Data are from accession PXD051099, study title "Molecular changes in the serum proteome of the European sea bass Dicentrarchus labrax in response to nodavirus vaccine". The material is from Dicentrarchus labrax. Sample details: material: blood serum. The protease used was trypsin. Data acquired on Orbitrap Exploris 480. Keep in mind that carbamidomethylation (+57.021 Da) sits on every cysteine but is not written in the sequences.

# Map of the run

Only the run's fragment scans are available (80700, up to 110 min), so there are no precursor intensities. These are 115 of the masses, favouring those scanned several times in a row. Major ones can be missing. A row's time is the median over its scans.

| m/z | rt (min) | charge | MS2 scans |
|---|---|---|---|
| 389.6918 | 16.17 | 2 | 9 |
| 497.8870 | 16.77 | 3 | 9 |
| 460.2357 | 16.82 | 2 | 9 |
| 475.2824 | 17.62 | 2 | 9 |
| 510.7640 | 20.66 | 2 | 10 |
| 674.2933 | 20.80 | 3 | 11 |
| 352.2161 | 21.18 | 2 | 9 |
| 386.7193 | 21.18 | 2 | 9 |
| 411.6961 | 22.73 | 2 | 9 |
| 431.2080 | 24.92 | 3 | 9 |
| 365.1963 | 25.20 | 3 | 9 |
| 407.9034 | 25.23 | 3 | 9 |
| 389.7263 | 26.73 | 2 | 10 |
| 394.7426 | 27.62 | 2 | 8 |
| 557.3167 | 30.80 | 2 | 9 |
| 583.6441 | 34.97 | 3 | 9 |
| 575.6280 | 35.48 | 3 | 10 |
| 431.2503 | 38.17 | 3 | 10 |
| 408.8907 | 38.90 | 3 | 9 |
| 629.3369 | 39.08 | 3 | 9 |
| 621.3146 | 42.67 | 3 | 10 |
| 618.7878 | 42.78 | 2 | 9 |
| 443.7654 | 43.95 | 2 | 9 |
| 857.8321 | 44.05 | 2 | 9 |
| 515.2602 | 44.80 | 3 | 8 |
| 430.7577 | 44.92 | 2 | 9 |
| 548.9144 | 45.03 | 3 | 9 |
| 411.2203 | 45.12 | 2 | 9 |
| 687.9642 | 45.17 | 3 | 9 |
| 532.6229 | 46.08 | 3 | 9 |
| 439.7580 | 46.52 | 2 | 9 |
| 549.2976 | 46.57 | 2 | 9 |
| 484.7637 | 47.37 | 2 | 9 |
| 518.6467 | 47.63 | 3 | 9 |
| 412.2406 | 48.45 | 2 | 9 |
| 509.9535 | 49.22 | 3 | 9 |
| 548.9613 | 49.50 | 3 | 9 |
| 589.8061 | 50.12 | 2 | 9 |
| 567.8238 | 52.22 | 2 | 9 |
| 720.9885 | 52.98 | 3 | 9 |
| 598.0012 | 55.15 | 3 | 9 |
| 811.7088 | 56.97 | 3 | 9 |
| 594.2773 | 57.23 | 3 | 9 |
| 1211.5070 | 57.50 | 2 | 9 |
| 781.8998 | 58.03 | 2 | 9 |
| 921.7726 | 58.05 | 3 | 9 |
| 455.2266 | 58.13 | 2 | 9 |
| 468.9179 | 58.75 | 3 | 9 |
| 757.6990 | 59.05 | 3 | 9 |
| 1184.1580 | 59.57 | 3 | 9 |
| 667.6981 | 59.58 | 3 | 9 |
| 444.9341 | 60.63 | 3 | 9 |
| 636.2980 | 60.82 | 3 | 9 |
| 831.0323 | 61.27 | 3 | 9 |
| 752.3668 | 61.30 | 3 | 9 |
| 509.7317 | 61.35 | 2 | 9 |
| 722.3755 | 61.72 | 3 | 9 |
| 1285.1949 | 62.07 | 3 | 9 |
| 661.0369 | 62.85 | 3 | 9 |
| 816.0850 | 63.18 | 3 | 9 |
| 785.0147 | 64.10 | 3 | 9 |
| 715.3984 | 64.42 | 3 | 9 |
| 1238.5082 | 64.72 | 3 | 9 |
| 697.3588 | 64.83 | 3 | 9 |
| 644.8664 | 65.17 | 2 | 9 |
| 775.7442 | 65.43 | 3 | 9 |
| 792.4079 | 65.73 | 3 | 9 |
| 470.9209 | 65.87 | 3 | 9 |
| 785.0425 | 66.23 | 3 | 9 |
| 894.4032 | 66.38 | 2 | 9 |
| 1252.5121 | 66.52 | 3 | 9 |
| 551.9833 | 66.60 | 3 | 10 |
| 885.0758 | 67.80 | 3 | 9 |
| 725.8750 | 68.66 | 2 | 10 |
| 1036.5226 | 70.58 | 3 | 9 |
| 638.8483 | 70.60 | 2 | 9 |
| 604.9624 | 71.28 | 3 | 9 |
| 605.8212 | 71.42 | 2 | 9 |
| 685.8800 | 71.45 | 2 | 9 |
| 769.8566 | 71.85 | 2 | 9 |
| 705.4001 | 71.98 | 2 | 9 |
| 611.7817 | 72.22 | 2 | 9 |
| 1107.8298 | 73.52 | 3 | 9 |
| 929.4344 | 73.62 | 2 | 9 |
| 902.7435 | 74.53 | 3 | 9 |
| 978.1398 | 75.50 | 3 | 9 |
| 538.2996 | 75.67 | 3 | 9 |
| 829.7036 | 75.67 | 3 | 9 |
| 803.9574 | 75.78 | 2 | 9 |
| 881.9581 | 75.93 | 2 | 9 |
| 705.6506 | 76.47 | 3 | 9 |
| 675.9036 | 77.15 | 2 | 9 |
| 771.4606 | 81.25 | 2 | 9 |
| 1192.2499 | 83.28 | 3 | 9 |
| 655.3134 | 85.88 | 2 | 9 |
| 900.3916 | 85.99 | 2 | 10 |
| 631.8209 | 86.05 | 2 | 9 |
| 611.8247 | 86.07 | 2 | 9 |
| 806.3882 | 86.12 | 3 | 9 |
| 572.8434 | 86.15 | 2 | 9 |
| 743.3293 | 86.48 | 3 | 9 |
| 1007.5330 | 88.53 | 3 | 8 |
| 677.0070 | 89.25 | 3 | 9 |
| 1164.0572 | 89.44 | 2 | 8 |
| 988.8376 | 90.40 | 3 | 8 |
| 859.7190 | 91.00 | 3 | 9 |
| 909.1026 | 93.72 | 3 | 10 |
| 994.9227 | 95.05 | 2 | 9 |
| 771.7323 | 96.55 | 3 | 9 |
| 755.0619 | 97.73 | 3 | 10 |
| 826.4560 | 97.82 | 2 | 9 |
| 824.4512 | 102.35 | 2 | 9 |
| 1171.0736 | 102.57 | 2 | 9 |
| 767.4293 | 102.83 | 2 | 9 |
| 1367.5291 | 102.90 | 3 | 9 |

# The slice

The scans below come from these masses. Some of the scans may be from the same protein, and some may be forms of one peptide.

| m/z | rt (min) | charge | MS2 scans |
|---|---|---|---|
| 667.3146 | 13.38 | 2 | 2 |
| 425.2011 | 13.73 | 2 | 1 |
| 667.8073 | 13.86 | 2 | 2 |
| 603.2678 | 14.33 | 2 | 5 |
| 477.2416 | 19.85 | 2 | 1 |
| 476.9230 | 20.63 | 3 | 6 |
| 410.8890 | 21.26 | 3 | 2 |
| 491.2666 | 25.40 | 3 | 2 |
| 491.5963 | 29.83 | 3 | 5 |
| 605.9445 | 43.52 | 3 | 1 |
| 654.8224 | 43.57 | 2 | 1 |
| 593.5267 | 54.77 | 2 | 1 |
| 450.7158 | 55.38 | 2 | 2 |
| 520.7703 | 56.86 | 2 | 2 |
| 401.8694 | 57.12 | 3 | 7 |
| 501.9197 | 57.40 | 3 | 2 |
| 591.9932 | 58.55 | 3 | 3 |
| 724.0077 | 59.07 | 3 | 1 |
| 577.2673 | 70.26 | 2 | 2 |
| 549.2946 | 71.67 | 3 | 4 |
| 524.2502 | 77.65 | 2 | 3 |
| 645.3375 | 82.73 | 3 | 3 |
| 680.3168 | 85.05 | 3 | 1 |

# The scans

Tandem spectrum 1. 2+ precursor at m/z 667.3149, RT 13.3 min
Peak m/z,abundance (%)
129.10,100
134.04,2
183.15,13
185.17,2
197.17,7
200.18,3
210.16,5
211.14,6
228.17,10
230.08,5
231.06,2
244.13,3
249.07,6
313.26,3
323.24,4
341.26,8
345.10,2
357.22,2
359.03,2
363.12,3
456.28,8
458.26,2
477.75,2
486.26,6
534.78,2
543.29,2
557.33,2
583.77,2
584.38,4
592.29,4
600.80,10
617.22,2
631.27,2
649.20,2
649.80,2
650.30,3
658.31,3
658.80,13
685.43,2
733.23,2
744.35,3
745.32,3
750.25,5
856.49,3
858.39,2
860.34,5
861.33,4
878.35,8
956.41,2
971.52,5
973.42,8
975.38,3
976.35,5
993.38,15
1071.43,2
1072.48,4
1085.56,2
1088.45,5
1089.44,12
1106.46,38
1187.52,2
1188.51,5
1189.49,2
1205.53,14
Matches:
- KVIDKTGNDNDD, 0.99
Peak assignments:
mz,ion
134.04,y1
249.07,y2
363.12,y3
649.20,y6
750.25,y7
878.35,y8
993.38,y9
1106.46,y10
1205.53,y11
228.17,b2
341.26,b3
456.28,b4
584.38,b5
685.43,b6
856.49,b8
971.52,b9
486.26,b9(2+)
1085.56,b10
543.29,b10(2+)
600.80,b11(2+)
231.06,y2-H2O
345.10,y3-H2O
733.23,y7-NH3
860.34,y8-H2O
861.33,y8-NH3
976.35,y9-NH3
1088.45,y10-H2O
1089.44,y10-NH3
1187.52,y11-H2O
1188.51,y11-NH3
210.16,b2-H2O
211.14,b2-NH3
323.24,b3-H2O
477.75,b9-NH3(2+)
534.78,b10-NH3(2+)
592.29,b11-NH3(2+)
200.18,a2
313.26,a3
658.31,precursor-H2O(2+)
658.80,precursor-NH3(2+)
230.08,int(ND)
244.13,int(DK)
357.22,int(IDK)
458.26,int(IDKT)

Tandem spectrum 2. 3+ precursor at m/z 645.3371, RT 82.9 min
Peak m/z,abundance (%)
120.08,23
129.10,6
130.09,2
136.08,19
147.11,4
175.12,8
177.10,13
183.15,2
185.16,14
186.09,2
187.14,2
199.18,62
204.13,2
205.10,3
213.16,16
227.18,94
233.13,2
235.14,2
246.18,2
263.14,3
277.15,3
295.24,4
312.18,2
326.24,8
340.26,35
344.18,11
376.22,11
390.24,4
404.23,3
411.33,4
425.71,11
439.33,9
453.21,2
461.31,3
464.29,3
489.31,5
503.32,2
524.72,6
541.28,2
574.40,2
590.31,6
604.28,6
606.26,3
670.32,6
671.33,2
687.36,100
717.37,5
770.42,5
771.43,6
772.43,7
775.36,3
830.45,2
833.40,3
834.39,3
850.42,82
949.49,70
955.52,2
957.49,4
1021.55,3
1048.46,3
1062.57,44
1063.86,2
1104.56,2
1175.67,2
Matches: unidentified
Seems to contain ions of: LLIVYPWTQR [z=2] - y1 175.12, b2 227.18, b3 340.26, y3 404.23, b4 439.33, y4 590.31, y5 687.36, y6 850.42, y7 949.49, y8 1062.57

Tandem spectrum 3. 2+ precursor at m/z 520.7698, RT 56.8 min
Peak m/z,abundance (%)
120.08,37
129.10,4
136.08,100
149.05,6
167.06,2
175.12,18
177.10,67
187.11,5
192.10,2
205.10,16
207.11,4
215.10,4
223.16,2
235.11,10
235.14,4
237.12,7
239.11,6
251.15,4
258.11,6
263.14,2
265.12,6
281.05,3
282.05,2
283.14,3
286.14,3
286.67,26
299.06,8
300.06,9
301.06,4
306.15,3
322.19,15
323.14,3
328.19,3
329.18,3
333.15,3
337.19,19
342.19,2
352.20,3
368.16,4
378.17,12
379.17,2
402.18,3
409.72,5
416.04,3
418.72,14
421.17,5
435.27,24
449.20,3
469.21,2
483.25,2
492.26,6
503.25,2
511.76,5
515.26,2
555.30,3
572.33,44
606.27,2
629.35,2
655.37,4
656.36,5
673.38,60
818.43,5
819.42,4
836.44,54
Matches:
- GFYTHLFR, 0.99
Peak assignments:
mz,ion
175.12,y1
322.19,y2
435.27,y3
572.33,y4
286.67,y4(2+)
673.38,y5
337.19,y5(2+)
836.44,y6
418.72,y6(2+)
492.26,y7(2+)
205.10,b2
368.16,b3
469.21,b4
606.27,b5
555.30,y4-NH3
655.37,y5-H2O
656.36,y5-NH3
328.19,y5-H2O(2+)
818.43,y6-H2O
409.72,y6-H2O(2+)
483.25,y7-H2O(2+)
177.10,a2
511.76,precursor-H2O(2+)
223.16,int(HL-CO)
237.12,int(YT-CO)
239.11,int(TH)
251.15,int(HL)
265.12,int(YT)
352.20,int(THL)
402.18,int(YTH)
515.26,int(YTHL)
120.08,immonium F
136.08,immonium Y

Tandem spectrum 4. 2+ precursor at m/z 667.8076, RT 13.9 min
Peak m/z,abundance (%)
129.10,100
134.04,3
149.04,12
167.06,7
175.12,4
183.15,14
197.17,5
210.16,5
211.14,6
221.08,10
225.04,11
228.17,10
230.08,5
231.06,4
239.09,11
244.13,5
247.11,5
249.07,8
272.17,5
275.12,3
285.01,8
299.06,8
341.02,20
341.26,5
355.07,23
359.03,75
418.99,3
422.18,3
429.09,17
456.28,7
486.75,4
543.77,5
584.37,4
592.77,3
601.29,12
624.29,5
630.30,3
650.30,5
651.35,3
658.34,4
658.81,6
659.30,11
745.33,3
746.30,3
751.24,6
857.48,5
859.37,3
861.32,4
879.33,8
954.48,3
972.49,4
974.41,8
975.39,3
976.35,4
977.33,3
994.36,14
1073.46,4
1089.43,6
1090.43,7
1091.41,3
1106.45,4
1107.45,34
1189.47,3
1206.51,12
Compared with scan 1, the neutral mass is about 0.99 Da heavier. The peaks in common include scan 1's b2, b3, b4, b5, y1 and y2. Shifted by that mass, divided by the ion's charge: that scan's b8 to 857.48, b9 to 972.49, b9(2+) to 486.75, b10(2+) to 543.77, b11(2+) to 601.29.
Matches:
- KVIDKTGN[Deamidated]DNDD, 0.95
Peak assignments:
mz,ion
134.04,y1
249.07,y2
751.24,y7
879.33,y8
994.36,y9
1107.45,y10
1206.51,y11
228.17,b2
341.26,b3
456.28,b4
584.37,b5
857.48,b8
972.49,b9
486.75,b9(2+)
543.77,b10(2+)
601.29,b11(2+)
231.06,y2-H2O
861.32,y8-H2O
976.35,y9-H2O
977.33,y9-NH3
1089.43,y10-H2O
1090.43,y10-NH3
1189.47,y11-NH3
210.16,b2-H2O
211.14,b2-NH3
954.48,b9-H2O
592.77,b11-NH3(2+)
658.81,precursor-H2O(2+)
659.30,precursor-NH3(2+)

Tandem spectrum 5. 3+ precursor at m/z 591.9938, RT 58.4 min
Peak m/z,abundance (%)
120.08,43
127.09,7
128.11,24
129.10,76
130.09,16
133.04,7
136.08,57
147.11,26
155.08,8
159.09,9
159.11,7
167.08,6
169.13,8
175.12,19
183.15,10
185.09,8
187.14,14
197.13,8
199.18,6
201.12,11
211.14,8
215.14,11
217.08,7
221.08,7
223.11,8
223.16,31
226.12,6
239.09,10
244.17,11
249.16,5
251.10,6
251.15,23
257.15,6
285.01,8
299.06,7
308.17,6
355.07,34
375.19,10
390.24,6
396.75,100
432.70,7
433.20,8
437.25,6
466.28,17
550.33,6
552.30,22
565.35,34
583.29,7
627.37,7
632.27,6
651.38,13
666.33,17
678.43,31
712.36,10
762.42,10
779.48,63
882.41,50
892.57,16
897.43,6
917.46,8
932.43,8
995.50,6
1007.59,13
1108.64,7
Matches:
- HIGPFNTDITLVYRK, 0.99
Peak assignments:
mz,ion
147.11,y1
466.28,y3
565.35,y4
678.43,y5
779.48,y6
390.24,y6(2+)
892.57,y7
1007.59,y8
1108.64,y9
762.42,y13(2+)
251.15,b2
308.17,b3
552.30,b5
666.33,b6
882.41,b8
995.50,b9
129.10,y1-H2O
130.09,y1-NH3
375.19,b7-H2O(2+)
432.70,b8-H2O(2+)
433.20,b8-NH3(2+)
223.16,a2
127.09,int(GP-CO)
155.08,int(GP)
187.14,int(IT-CO)
197.13,int(IT-H2O)
215.14,int(IT)
217.08,int(TD)
120.08,immonium F
136.08,immonium Y

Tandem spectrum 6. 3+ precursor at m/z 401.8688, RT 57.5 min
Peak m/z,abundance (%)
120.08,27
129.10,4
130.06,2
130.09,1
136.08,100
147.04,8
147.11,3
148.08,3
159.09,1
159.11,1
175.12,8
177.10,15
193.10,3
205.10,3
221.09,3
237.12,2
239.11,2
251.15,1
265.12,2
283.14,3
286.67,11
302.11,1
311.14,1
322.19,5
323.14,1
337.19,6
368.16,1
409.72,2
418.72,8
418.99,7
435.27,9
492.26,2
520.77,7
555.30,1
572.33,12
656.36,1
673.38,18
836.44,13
Relative to scan 3, the neutral mass is about 163.06 Da heavier. Recurring here: scan 3's y3, y4, y4(2+), y5, y5(2+), y6, y6(2+) and y7(2+). Shifted by that mass: that scan's b2 to 368.16 (b3 here).
Matches:
- YGFYTHLFR, 0.99
Peak assignments:
mz,ion
175.12,y1
322.19,y2
435.27,y3
572.33,y4
286.67,y4(2+)
673.38,y5
337.19,y5(2+)
836.44,y6
418.72,y6(2+)
492.26,y7(2+)
520.77,y8(2+)
221.09,b2
368.16,b3
555.30,y4-NH3
656.36,y5-NH3
409.72,y6-H2O(2+)
193.10,a2
177.10,int(GF-CO)
205.10,int(GF)
237.12,int(YT-CO)
239.11,int(TH)
251.15,int(HL)
265.12,int(YT)
283.14,int(FY-CO)
311.14,int(FY)
120.08,immonium F
136.08,immonium Y

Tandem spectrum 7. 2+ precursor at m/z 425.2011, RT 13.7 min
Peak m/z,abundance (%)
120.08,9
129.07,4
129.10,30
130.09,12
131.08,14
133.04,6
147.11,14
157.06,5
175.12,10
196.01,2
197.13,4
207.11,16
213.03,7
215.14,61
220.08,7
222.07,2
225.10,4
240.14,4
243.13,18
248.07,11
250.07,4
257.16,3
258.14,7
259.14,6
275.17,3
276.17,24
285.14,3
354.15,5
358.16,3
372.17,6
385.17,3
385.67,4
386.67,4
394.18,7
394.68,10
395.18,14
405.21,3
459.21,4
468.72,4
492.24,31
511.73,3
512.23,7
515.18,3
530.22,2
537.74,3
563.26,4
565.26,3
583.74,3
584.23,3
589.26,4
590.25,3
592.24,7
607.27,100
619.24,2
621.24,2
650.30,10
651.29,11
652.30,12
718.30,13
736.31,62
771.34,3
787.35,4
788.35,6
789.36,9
Matches:
- LEDSETR, 0.95
Peak assignments:
mz,ion
175.12,y1
276.17,y2
405.21,y3
492.24,y4
607.27,y5
736.31,y6
243.13,b2
358.16,b3
259.14,y2-NH3
589.26,y5-H2O
590.25,y5-NH3
718.30,y6-H2O
215.14,a2

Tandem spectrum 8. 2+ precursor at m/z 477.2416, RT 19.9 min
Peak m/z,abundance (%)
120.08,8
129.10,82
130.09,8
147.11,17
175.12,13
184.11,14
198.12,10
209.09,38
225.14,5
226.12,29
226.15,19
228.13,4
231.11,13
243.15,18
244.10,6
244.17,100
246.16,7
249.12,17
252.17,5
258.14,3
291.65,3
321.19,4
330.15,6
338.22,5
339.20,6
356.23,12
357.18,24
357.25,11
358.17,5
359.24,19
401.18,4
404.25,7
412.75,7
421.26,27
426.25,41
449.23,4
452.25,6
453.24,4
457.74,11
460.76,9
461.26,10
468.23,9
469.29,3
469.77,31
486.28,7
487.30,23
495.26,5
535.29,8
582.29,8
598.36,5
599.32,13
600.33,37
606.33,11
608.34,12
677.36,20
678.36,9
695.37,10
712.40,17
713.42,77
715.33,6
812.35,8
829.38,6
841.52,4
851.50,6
Matches:
- EFAAMKEK, 0.90
Peak assignments:
mz,ion
147.11,y1
404.25,y3
535.29,y4
606.33,y5
677.36,y6
129.10,y1-H2O
130.09,y1-NH3
258.14,y2-H2O
330.15,b3-H2O
401.18,b4-H2O
249.12,a2
468.23,precursor-H2O(2+)
120.08,immonium F

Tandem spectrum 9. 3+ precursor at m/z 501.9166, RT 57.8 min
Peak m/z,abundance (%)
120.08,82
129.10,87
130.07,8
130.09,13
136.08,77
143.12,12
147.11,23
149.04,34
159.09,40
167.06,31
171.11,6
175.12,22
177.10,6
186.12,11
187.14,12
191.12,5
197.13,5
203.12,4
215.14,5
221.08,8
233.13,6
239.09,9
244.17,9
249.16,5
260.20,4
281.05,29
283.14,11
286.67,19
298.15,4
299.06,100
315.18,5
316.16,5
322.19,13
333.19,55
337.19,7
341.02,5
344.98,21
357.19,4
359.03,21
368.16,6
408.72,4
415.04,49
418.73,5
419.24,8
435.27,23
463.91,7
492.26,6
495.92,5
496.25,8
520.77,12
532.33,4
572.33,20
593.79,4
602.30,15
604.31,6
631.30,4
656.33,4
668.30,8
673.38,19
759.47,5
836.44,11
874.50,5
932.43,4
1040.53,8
Against scan 6, the neutral mass is about 300.14 Da heavier. The peaks in common include scan 6's y4, y4(2+), y5, y5(2+), y6, y6(2+), y7(2+) and y8(2+). Shifted by that mass: that scan's b3 to 668.30 (b6 here).
Matches:
- DGKYGFYTHLFR, 0.99
Peak assignments:
mz,ion
175.12,y1
322.19,y2
435.27,y3
572.33,y4
286.67,y4(2+)
673.38,y5
337.19,y5(2+)
836.44,y6
418.73,y6(2+)
492.26,y7(2+)
1040.53,y8
520.77,y8(2+)
602.30,y9(2+)
668.30,b6
283.14,b3-H2O
495.92,precursor-H2O(3+)
496.25,precursor-NH3(3+)
368.16,int(YGF)
120.08,immonium F
136.08,immonium Y

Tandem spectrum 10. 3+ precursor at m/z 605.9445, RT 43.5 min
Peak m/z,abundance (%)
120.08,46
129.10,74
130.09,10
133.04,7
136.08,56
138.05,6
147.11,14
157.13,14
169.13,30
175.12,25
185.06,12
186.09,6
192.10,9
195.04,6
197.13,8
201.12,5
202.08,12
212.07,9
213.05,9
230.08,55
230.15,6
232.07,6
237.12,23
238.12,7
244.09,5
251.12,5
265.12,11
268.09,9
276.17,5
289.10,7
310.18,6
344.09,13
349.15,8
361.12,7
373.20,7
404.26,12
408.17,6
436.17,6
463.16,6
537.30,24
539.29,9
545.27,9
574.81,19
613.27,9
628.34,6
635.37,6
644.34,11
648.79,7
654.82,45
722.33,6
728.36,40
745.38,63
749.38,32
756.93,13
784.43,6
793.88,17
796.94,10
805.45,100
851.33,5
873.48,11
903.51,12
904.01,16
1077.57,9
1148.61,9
Matches:
- DNMFCAGFKPEDTKR, 0.99
Peak assignments:
mz,ion
175.12,y1
404.26,y3
745.38,y6
373.20,y6(2+)
873.48,y7
1077.57,y9
539.29,y9(2+)
1148.61,y10
574.81,y10(2+)
654.82,y11(2+)
728.36,y12(2+)
793.88,y13(2+)
230.08,b2
361.12,b3
212.07,b2-H2O
213.05,b2-NH3
344.09,b3-NH3
202.08,a2
289.10,int(CAG)
436.17,int(FCAG)
120.08,immonium F
133.04,immonium C(cam)

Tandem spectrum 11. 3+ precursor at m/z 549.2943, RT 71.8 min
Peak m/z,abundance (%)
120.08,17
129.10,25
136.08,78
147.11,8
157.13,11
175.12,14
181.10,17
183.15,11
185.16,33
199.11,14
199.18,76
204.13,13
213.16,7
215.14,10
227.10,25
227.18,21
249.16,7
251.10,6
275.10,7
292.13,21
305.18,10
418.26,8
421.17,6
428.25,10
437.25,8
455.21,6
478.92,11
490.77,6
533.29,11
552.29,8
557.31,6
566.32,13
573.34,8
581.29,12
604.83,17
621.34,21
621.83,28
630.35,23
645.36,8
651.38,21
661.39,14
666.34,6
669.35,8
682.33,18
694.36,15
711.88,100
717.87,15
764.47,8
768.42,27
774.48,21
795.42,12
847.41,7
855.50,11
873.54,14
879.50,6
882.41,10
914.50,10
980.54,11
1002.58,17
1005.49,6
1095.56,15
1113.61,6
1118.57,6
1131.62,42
Compared with scan 5, this peptide measures about 128.10 Da lighter. Recurring here: scan 5's b5, b6 and b8. Moved by the same mass: that scan's y4 to 437.25 (y3 here), y6 to 651.38 (y5 here), y7 to 764.47 (y6 here), y8 to 879.50 (y7 here), y9 to 980.54 (y8 here).
Matches:
- HIGPFNTDITLVYR, 0.99
Peak assignments:
mz,ion
175.12,y1
437.25,y3
651.38,y5
764.47,y6
879.50,y7
980.54,y8
490.77,y8(2+)
552.29,b5
666.34,b6
882.41,b8
120.08,immonium F
136.08,immonium Y

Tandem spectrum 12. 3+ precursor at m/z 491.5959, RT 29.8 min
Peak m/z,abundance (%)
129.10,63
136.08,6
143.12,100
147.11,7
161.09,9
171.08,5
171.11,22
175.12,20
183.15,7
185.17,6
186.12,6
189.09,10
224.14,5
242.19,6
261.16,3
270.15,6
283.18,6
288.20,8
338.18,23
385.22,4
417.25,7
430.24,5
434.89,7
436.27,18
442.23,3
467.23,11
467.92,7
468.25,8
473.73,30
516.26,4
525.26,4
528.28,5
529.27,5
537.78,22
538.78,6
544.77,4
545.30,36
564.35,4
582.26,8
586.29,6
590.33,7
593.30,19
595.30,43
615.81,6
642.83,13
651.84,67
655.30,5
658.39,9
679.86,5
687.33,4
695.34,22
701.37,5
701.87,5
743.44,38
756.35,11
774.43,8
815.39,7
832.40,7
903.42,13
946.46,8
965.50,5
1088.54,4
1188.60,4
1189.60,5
Matches:
- LKNSEN[Deamidated]QIQELR, 0.60
- LKN[Deamidated]SENQIQELR, 0.35
The peaks do not settle the modification site.
Peak assignments (best match):
mz,ion
175.12,y1
288.20,y2
417.25,y3
545.30,y4
658.39,y5
242.19,b2
687.33,b6
815.39,b7
593.30,b10(2+)
528.28,y4-NH3
442.23,y7-H2O(2+)

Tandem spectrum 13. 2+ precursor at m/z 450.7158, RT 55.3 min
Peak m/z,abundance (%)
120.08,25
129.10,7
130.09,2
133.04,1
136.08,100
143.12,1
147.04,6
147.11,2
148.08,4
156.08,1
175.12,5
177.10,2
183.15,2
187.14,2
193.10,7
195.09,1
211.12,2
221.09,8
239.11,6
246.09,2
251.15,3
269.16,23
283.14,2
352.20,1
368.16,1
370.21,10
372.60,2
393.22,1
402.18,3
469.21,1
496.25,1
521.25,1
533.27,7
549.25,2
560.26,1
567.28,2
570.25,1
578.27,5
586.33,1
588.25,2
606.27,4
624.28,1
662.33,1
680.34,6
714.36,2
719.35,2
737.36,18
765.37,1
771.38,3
Against scan 6, this peptide measures about 303.17 Da lighter. Recurring here: that scan's b2 and b3. Shifted by that mass: that scan's y4 to 269.16 (y2 here), y5 to 370.21 (y3 here), y6 to 533.27 (y4 here).
Matches:
- YGFYTHL, 0.99
Peak assignments:
mz,ion
269.16,y2
370.21,y3
533.27,y4
680.34,y5
737.36,y6
221.09,b2
368.16,b3
251.15,y2-H2O
352.20,y3-H2O
662.33,y5-H2O
719.35,y6-H2O
193.10,a2
211.12,int(TH-CO)
239.11,int(TH)
402.18,int(YTH)
469.21,int(GFYT)
549.25,int(FYTH)
120.08,immonium F
136.08,immonium Y

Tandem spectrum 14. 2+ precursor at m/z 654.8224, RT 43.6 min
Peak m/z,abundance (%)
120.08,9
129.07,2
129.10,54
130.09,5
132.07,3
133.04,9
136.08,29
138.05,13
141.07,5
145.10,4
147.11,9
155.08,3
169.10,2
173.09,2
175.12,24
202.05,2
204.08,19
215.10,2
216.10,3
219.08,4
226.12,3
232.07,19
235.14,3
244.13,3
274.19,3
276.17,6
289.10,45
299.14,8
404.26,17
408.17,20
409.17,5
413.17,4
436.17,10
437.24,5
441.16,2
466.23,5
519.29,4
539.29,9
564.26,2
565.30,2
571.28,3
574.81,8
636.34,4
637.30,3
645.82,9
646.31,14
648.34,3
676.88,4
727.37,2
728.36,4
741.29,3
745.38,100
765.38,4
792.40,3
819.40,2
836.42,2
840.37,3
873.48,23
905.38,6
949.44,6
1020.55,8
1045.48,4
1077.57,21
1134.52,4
Compared with scan 10, the neutral mass is about 507.18 Da lighter. Recurring here: scan 10's y1, y3, y6, y7, y9, y9(2+) and y10(2+).
Matches:
- CAGFKPEDTKR, 0.99
Peak assignments:
mz,ion
175.12,y1
404.26,y3
519.29,y4
648.34,y5
745.38,y6
873.48,y7
437.24,y7(2+)
1020.55,y8
1077.57,y9
539.29,y9(2+)
574.81,y10(2+)
232.07,b2
289.10,b3
436.17,b4
564.26,b5
905.38,b8
1134.52,b10
727.37,y6-H2O
728.36,y6-NH3
133.04,a1
204.08,a2
408.17,a4
645.82,precursor-H2O(2+)
646.31,precursor-NH3(2+)
129.07,int(AG)
276.17,int(FK)
120.08,immonium F

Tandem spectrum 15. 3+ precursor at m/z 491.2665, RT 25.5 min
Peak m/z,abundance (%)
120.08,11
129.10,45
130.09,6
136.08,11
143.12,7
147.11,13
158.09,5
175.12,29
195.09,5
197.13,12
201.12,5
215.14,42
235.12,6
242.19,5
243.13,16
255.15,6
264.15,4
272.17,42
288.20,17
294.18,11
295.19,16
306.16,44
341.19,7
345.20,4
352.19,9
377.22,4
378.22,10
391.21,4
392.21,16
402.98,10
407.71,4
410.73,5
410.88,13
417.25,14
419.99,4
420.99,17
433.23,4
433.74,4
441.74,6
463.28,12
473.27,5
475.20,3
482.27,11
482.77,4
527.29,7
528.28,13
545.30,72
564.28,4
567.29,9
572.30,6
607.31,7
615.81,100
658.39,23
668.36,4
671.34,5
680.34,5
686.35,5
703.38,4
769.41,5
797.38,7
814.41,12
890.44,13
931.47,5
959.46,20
Matches:
- LKNSENQIQELR, 0.99
Peak assignments:
mz,ion
175.12,y1
288.20,y2
417.25,y3
545.30,y4
658.39,y5
615.81,y10(2+)
242.19,b2
572.30,b5
686.35,b6
814.41,b7
407.71,b7(2+)
528.28,b9(2+)
158.09,y1-NH3
527.29,y4-H2O
264.15,y4-H2O(2+)
769.41,y6-NH3
441.74,y7-H2O(2+)
671.34,y11-NH3(2+)
797.38,b7-NH3
215.14,int(EL-CO)
243.13,int(EL)

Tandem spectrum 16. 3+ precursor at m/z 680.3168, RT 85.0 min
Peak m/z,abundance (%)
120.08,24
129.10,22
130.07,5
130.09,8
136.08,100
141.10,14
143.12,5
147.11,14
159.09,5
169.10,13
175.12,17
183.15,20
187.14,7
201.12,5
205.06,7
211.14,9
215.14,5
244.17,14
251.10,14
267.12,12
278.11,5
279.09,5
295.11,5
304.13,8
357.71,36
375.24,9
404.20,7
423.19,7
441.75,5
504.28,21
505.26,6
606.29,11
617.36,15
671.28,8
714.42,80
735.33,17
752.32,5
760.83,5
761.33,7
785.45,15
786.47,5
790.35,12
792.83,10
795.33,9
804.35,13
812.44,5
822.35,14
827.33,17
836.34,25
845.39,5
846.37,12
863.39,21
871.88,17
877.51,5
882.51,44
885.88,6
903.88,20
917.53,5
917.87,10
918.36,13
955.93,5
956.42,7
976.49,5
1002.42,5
Matches: not identified

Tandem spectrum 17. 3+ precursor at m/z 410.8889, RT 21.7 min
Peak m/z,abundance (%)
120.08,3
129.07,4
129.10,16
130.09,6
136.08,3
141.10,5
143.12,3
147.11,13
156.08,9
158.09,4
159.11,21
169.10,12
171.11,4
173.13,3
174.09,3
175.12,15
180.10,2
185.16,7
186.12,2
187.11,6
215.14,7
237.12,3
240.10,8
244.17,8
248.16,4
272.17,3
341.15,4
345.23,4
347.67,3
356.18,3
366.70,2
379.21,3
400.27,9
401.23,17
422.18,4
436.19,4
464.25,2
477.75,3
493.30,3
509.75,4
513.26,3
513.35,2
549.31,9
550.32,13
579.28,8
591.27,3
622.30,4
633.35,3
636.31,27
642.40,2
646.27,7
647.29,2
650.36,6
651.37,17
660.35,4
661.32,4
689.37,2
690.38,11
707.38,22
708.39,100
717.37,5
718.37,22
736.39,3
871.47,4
Matches: no reliable match

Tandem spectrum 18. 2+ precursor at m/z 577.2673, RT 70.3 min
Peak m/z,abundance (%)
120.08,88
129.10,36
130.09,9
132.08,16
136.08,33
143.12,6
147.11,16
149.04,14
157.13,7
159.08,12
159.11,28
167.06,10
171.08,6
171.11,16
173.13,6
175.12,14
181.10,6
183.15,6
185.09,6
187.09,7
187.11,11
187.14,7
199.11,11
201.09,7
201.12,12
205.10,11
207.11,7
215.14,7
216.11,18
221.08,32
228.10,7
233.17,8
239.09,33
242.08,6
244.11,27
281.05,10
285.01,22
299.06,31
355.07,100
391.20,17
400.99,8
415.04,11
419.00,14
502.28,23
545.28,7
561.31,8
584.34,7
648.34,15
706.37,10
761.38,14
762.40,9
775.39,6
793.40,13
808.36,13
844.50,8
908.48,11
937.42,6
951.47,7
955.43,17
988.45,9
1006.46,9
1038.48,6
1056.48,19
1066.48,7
Matches: none found

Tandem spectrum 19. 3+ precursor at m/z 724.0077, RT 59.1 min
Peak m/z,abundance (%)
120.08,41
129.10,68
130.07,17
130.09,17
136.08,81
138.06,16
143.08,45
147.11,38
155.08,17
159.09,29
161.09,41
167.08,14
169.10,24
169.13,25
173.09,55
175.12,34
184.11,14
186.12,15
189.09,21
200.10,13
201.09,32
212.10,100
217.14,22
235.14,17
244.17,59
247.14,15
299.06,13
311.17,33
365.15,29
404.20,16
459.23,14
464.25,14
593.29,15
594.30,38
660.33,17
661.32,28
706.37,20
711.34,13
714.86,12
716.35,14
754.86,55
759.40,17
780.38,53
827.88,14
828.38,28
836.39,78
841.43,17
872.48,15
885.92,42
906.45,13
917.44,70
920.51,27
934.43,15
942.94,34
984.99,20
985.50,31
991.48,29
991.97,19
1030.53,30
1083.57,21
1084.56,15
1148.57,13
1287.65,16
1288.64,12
Matches:
- TSPNVYSNNYLHWYQQR, 0.75
Peak assignments:
mz,ion
175.12,y1
594.30,y4
780.38,y5
917.44,y6
459.23,y6(2+)
1030.53,y7
711.34,y10(2+)
754.86,y11(2+)
836.39,y12(2+)
885.92,y13(2+)
942.94,y14(2+)
991.48,y15(2+)
189.09,b2
934.43,b15(2+)
827.88,y12-NH3(2+)
161.09,a2
311.17,int(PNV)
136.08,immonium Y
159.09,immonium W

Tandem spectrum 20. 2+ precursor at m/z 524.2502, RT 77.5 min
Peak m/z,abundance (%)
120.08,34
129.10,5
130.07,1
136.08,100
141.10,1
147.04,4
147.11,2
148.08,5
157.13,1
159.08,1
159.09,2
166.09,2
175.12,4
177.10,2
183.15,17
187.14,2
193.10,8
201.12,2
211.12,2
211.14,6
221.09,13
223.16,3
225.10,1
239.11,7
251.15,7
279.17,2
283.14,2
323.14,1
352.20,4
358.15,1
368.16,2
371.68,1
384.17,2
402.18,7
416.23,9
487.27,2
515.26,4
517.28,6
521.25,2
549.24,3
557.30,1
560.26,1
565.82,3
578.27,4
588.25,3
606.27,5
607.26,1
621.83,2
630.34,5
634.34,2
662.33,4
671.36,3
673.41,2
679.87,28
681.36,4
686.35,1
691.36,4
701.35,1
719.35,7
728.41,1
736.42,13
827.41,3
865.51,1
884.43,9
Against scan 13, the neutral mass is about 147.07 Da heavier. The peaks in common include that scan's b2 and b3. Moved by the same mass: scan 13's y2 to 416.23 (y3 here), y3 to 517.28 (y4 here), y5 to 827.41 (y6 here), y6 to 884.43 (y7 here).
Matches:
- YGFYTHLF, 0.99
Peak assignments:
mz,ion
166.09,y1
279.17,y2
416.23,y3
517.28,y4
827.41,y6
884.43,y7
221.09,b2
368.16,b3
148.08,y1-H2O
662.33,y5-H2O
193.10,a2
211.12,int(TH-CO)
223.16,int(HL-CO)
239.11,int(TH)
251.15,int(HL)
352.20,int(THL)
384.17,int(YTH-H2O)
402.18,int(YTH)
515.26,int(YTHL)
549.24,int(FYTH)
120.08,immonium F
136.08,immonium Y

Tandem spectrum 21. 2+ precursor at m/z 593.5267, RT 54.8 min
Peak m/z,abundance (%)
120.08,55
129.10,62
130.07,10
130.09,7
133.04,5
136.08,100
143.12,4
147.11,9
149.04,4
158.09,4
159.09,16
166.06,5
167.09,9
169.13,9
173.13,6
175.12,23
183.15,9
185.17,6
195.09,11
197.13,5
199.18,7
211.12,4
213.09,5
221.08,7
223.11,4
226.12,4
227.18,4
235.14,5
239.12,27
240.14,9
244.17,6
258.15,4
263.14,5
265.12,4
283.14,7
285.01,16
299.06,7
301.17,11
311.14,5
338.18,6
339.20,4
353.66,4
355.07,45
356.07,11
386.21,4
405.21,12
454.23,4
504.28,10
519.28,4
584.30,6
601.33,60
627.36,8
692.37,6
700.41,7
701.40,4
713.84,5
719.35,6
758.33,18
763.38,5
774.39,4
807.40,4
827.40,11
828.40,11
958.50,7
Matches: unassigned

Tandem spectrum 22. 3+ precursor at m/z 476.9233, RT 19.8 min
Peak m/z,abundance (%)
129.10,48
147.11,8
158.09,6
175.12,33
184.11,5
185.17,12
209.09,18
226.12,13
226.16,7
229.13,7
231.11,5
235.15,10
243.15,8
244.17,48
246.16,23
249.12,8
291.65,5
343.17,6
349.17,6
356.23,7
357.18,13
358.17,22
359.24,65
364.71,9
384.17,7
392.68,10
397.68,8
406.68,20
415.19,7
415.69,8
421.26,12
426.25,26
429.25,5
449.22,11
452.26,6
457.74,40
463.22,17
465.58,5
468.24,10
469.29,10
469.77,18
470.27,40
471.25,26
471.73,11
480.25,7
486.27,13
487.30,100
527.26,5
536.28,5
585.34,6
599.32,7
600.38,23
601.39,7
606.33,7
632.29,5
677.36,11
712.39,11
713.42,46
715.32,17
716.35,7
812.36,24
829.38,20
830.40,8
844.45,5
Matches:
- KNAANTKNTQNPK, 0.80
Peak assignments:
mz,ion
147.11,y1
244.17,y2
486.27,y4
243.15,b2
364.71,b7(2+)
536.28,b10(2+)
129.10,y1-H2O
226.16,y2-H2O
226.12,b2-NH3
184.11,b4-H2O(2+)
291.65,b6-H2O(2+)
471.25,precursor-NH3(3+)

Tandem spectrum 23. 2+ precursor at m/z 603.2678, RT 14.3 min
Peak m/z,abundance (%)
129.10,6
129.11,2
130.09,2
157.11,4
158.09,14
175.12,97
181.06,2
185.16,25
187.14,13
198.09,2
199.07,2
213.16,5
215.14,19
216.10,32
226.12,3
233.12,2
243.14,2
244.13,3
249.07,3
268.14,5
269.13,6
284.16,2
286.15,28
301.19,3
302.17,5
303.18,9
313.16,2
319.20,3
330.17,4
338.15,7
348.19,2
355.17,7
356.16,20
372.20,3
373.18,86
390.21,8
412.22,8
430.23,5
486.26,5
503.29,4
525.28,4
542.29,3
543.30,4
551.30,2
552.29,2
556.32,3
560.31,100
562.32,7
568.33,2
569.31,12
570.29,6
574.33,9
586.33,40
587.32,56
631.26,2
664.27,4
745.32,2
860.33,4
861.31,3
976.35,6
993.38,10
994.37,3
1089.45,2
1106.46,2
Relative to scan 1, the neutral mass is about 128.09 Da lighter. The peaks in common include that scan's y2, y9 and y10. Moved by the same mass: scan 1's b3 to 213.16 (b2 here).
Matches:
- VIDKTGNDNDD, 0.90
Peak assignments:
mz,ion
249.07,y2
993.38,y9
1106.46,y10
213.16,b2
860.33,y8-H2O
861.31,y8-NH3
976.35,y9-NH3
1089.45,y10-NH3
185.16,a2

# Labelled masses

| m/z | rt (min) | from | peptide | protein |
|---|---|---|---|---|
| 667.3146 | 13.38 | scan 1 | KVIDKTGNDNDD | Prothrombin (A0A8C4GZG9) |
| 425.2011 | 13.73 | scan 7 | LEDSETR | C1q domain-containing protein (A0A8P4FZY9) |
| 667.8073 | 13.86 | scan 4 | KVIDKTGN[Deamidated]DNDD | Prothrombin (A0A8C4GZG9) |
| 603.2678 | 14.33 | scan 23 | VIDKTGNDNDD | Prothrombin (A0A8C4GZG9) |
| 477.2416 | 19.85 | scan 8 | EFAAMKEK | C1q domain-containing protein (A0A8P4FZY9) |
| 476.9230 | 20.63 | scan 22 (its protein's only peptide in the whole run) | KNAANTKNTQNPK (uncertain) | CRJ1A, if the peptide is right (rests on one peptide) |
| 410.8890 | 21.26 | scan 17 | not assigned | - |
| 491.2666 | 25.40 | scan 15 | LKNSENQIQELR | C1q domain-containing protein (A0A8P4FZY9) |
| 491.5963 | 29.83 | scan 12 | LKNSEN[Deamidated]QIQELR (site uncertain) | C1q domain-containing protein (A0A8P4FZY9) |
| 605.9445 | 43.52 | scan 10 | DNMFCAGFKPEDTKR | Prothrombin (A0A8C4GZG9) |
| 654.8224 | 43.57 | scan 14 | CAGFKPEDTKR | Prothrombin (A0A8C4GZG9) |
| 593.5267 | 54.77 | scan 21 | not assigned | - |
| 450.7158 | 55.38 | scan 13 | YGFYTHL | Prothrombin (A0A8C4GZG9) |
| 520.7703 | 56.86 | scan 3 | GFYTHLFR | Prothrombin (A0A8C4GZG9) |
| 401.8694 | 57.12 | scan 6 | YGFYTHLFR | Prothrombin (A0A8C4GZG9) |
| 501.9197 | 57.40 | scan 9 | DGKYGFYTHLFR | Prothrombin (A0A8C4GZG9) |
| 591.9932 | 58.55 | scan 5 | HIGPFNTDITLVYRK | C1q domain-containing protein (A0A8P4FZY9) |
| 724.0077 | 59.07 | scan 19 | TSPNVYSNNYLHWYQQR (uncertain) | - |
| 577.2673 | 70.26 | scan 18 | not assigned | - |
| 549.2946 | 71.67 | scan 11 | HIGPFNTDITLVYR | C1q domain-containing protein (A0A8P4FZY9) |
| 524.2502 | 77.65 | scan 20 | YGFYTHLF | Prothrombin (A0A8C4GZG9) |
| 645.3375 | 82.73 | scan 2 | not assigned | - |
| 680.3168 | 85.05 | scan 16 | not assigned | - |

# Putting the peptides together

- Scans 1, 3, 4, 6, 9, 10, 13, 14, 20 and 23: 9 peptides of Prothrombin (f2, A0A8C4GZG9). These scans cover residues 538-552, 589-600 and 607-618 of its 618 residues.
- Scans 5, 7, 8, 11, 12 and 15: 5 peptides of C1q domain-containing protein (LOC127363984, A0A8P4FZY9). These scans cover residues 40-47, 55-73 and 92-106 of its 210 residues.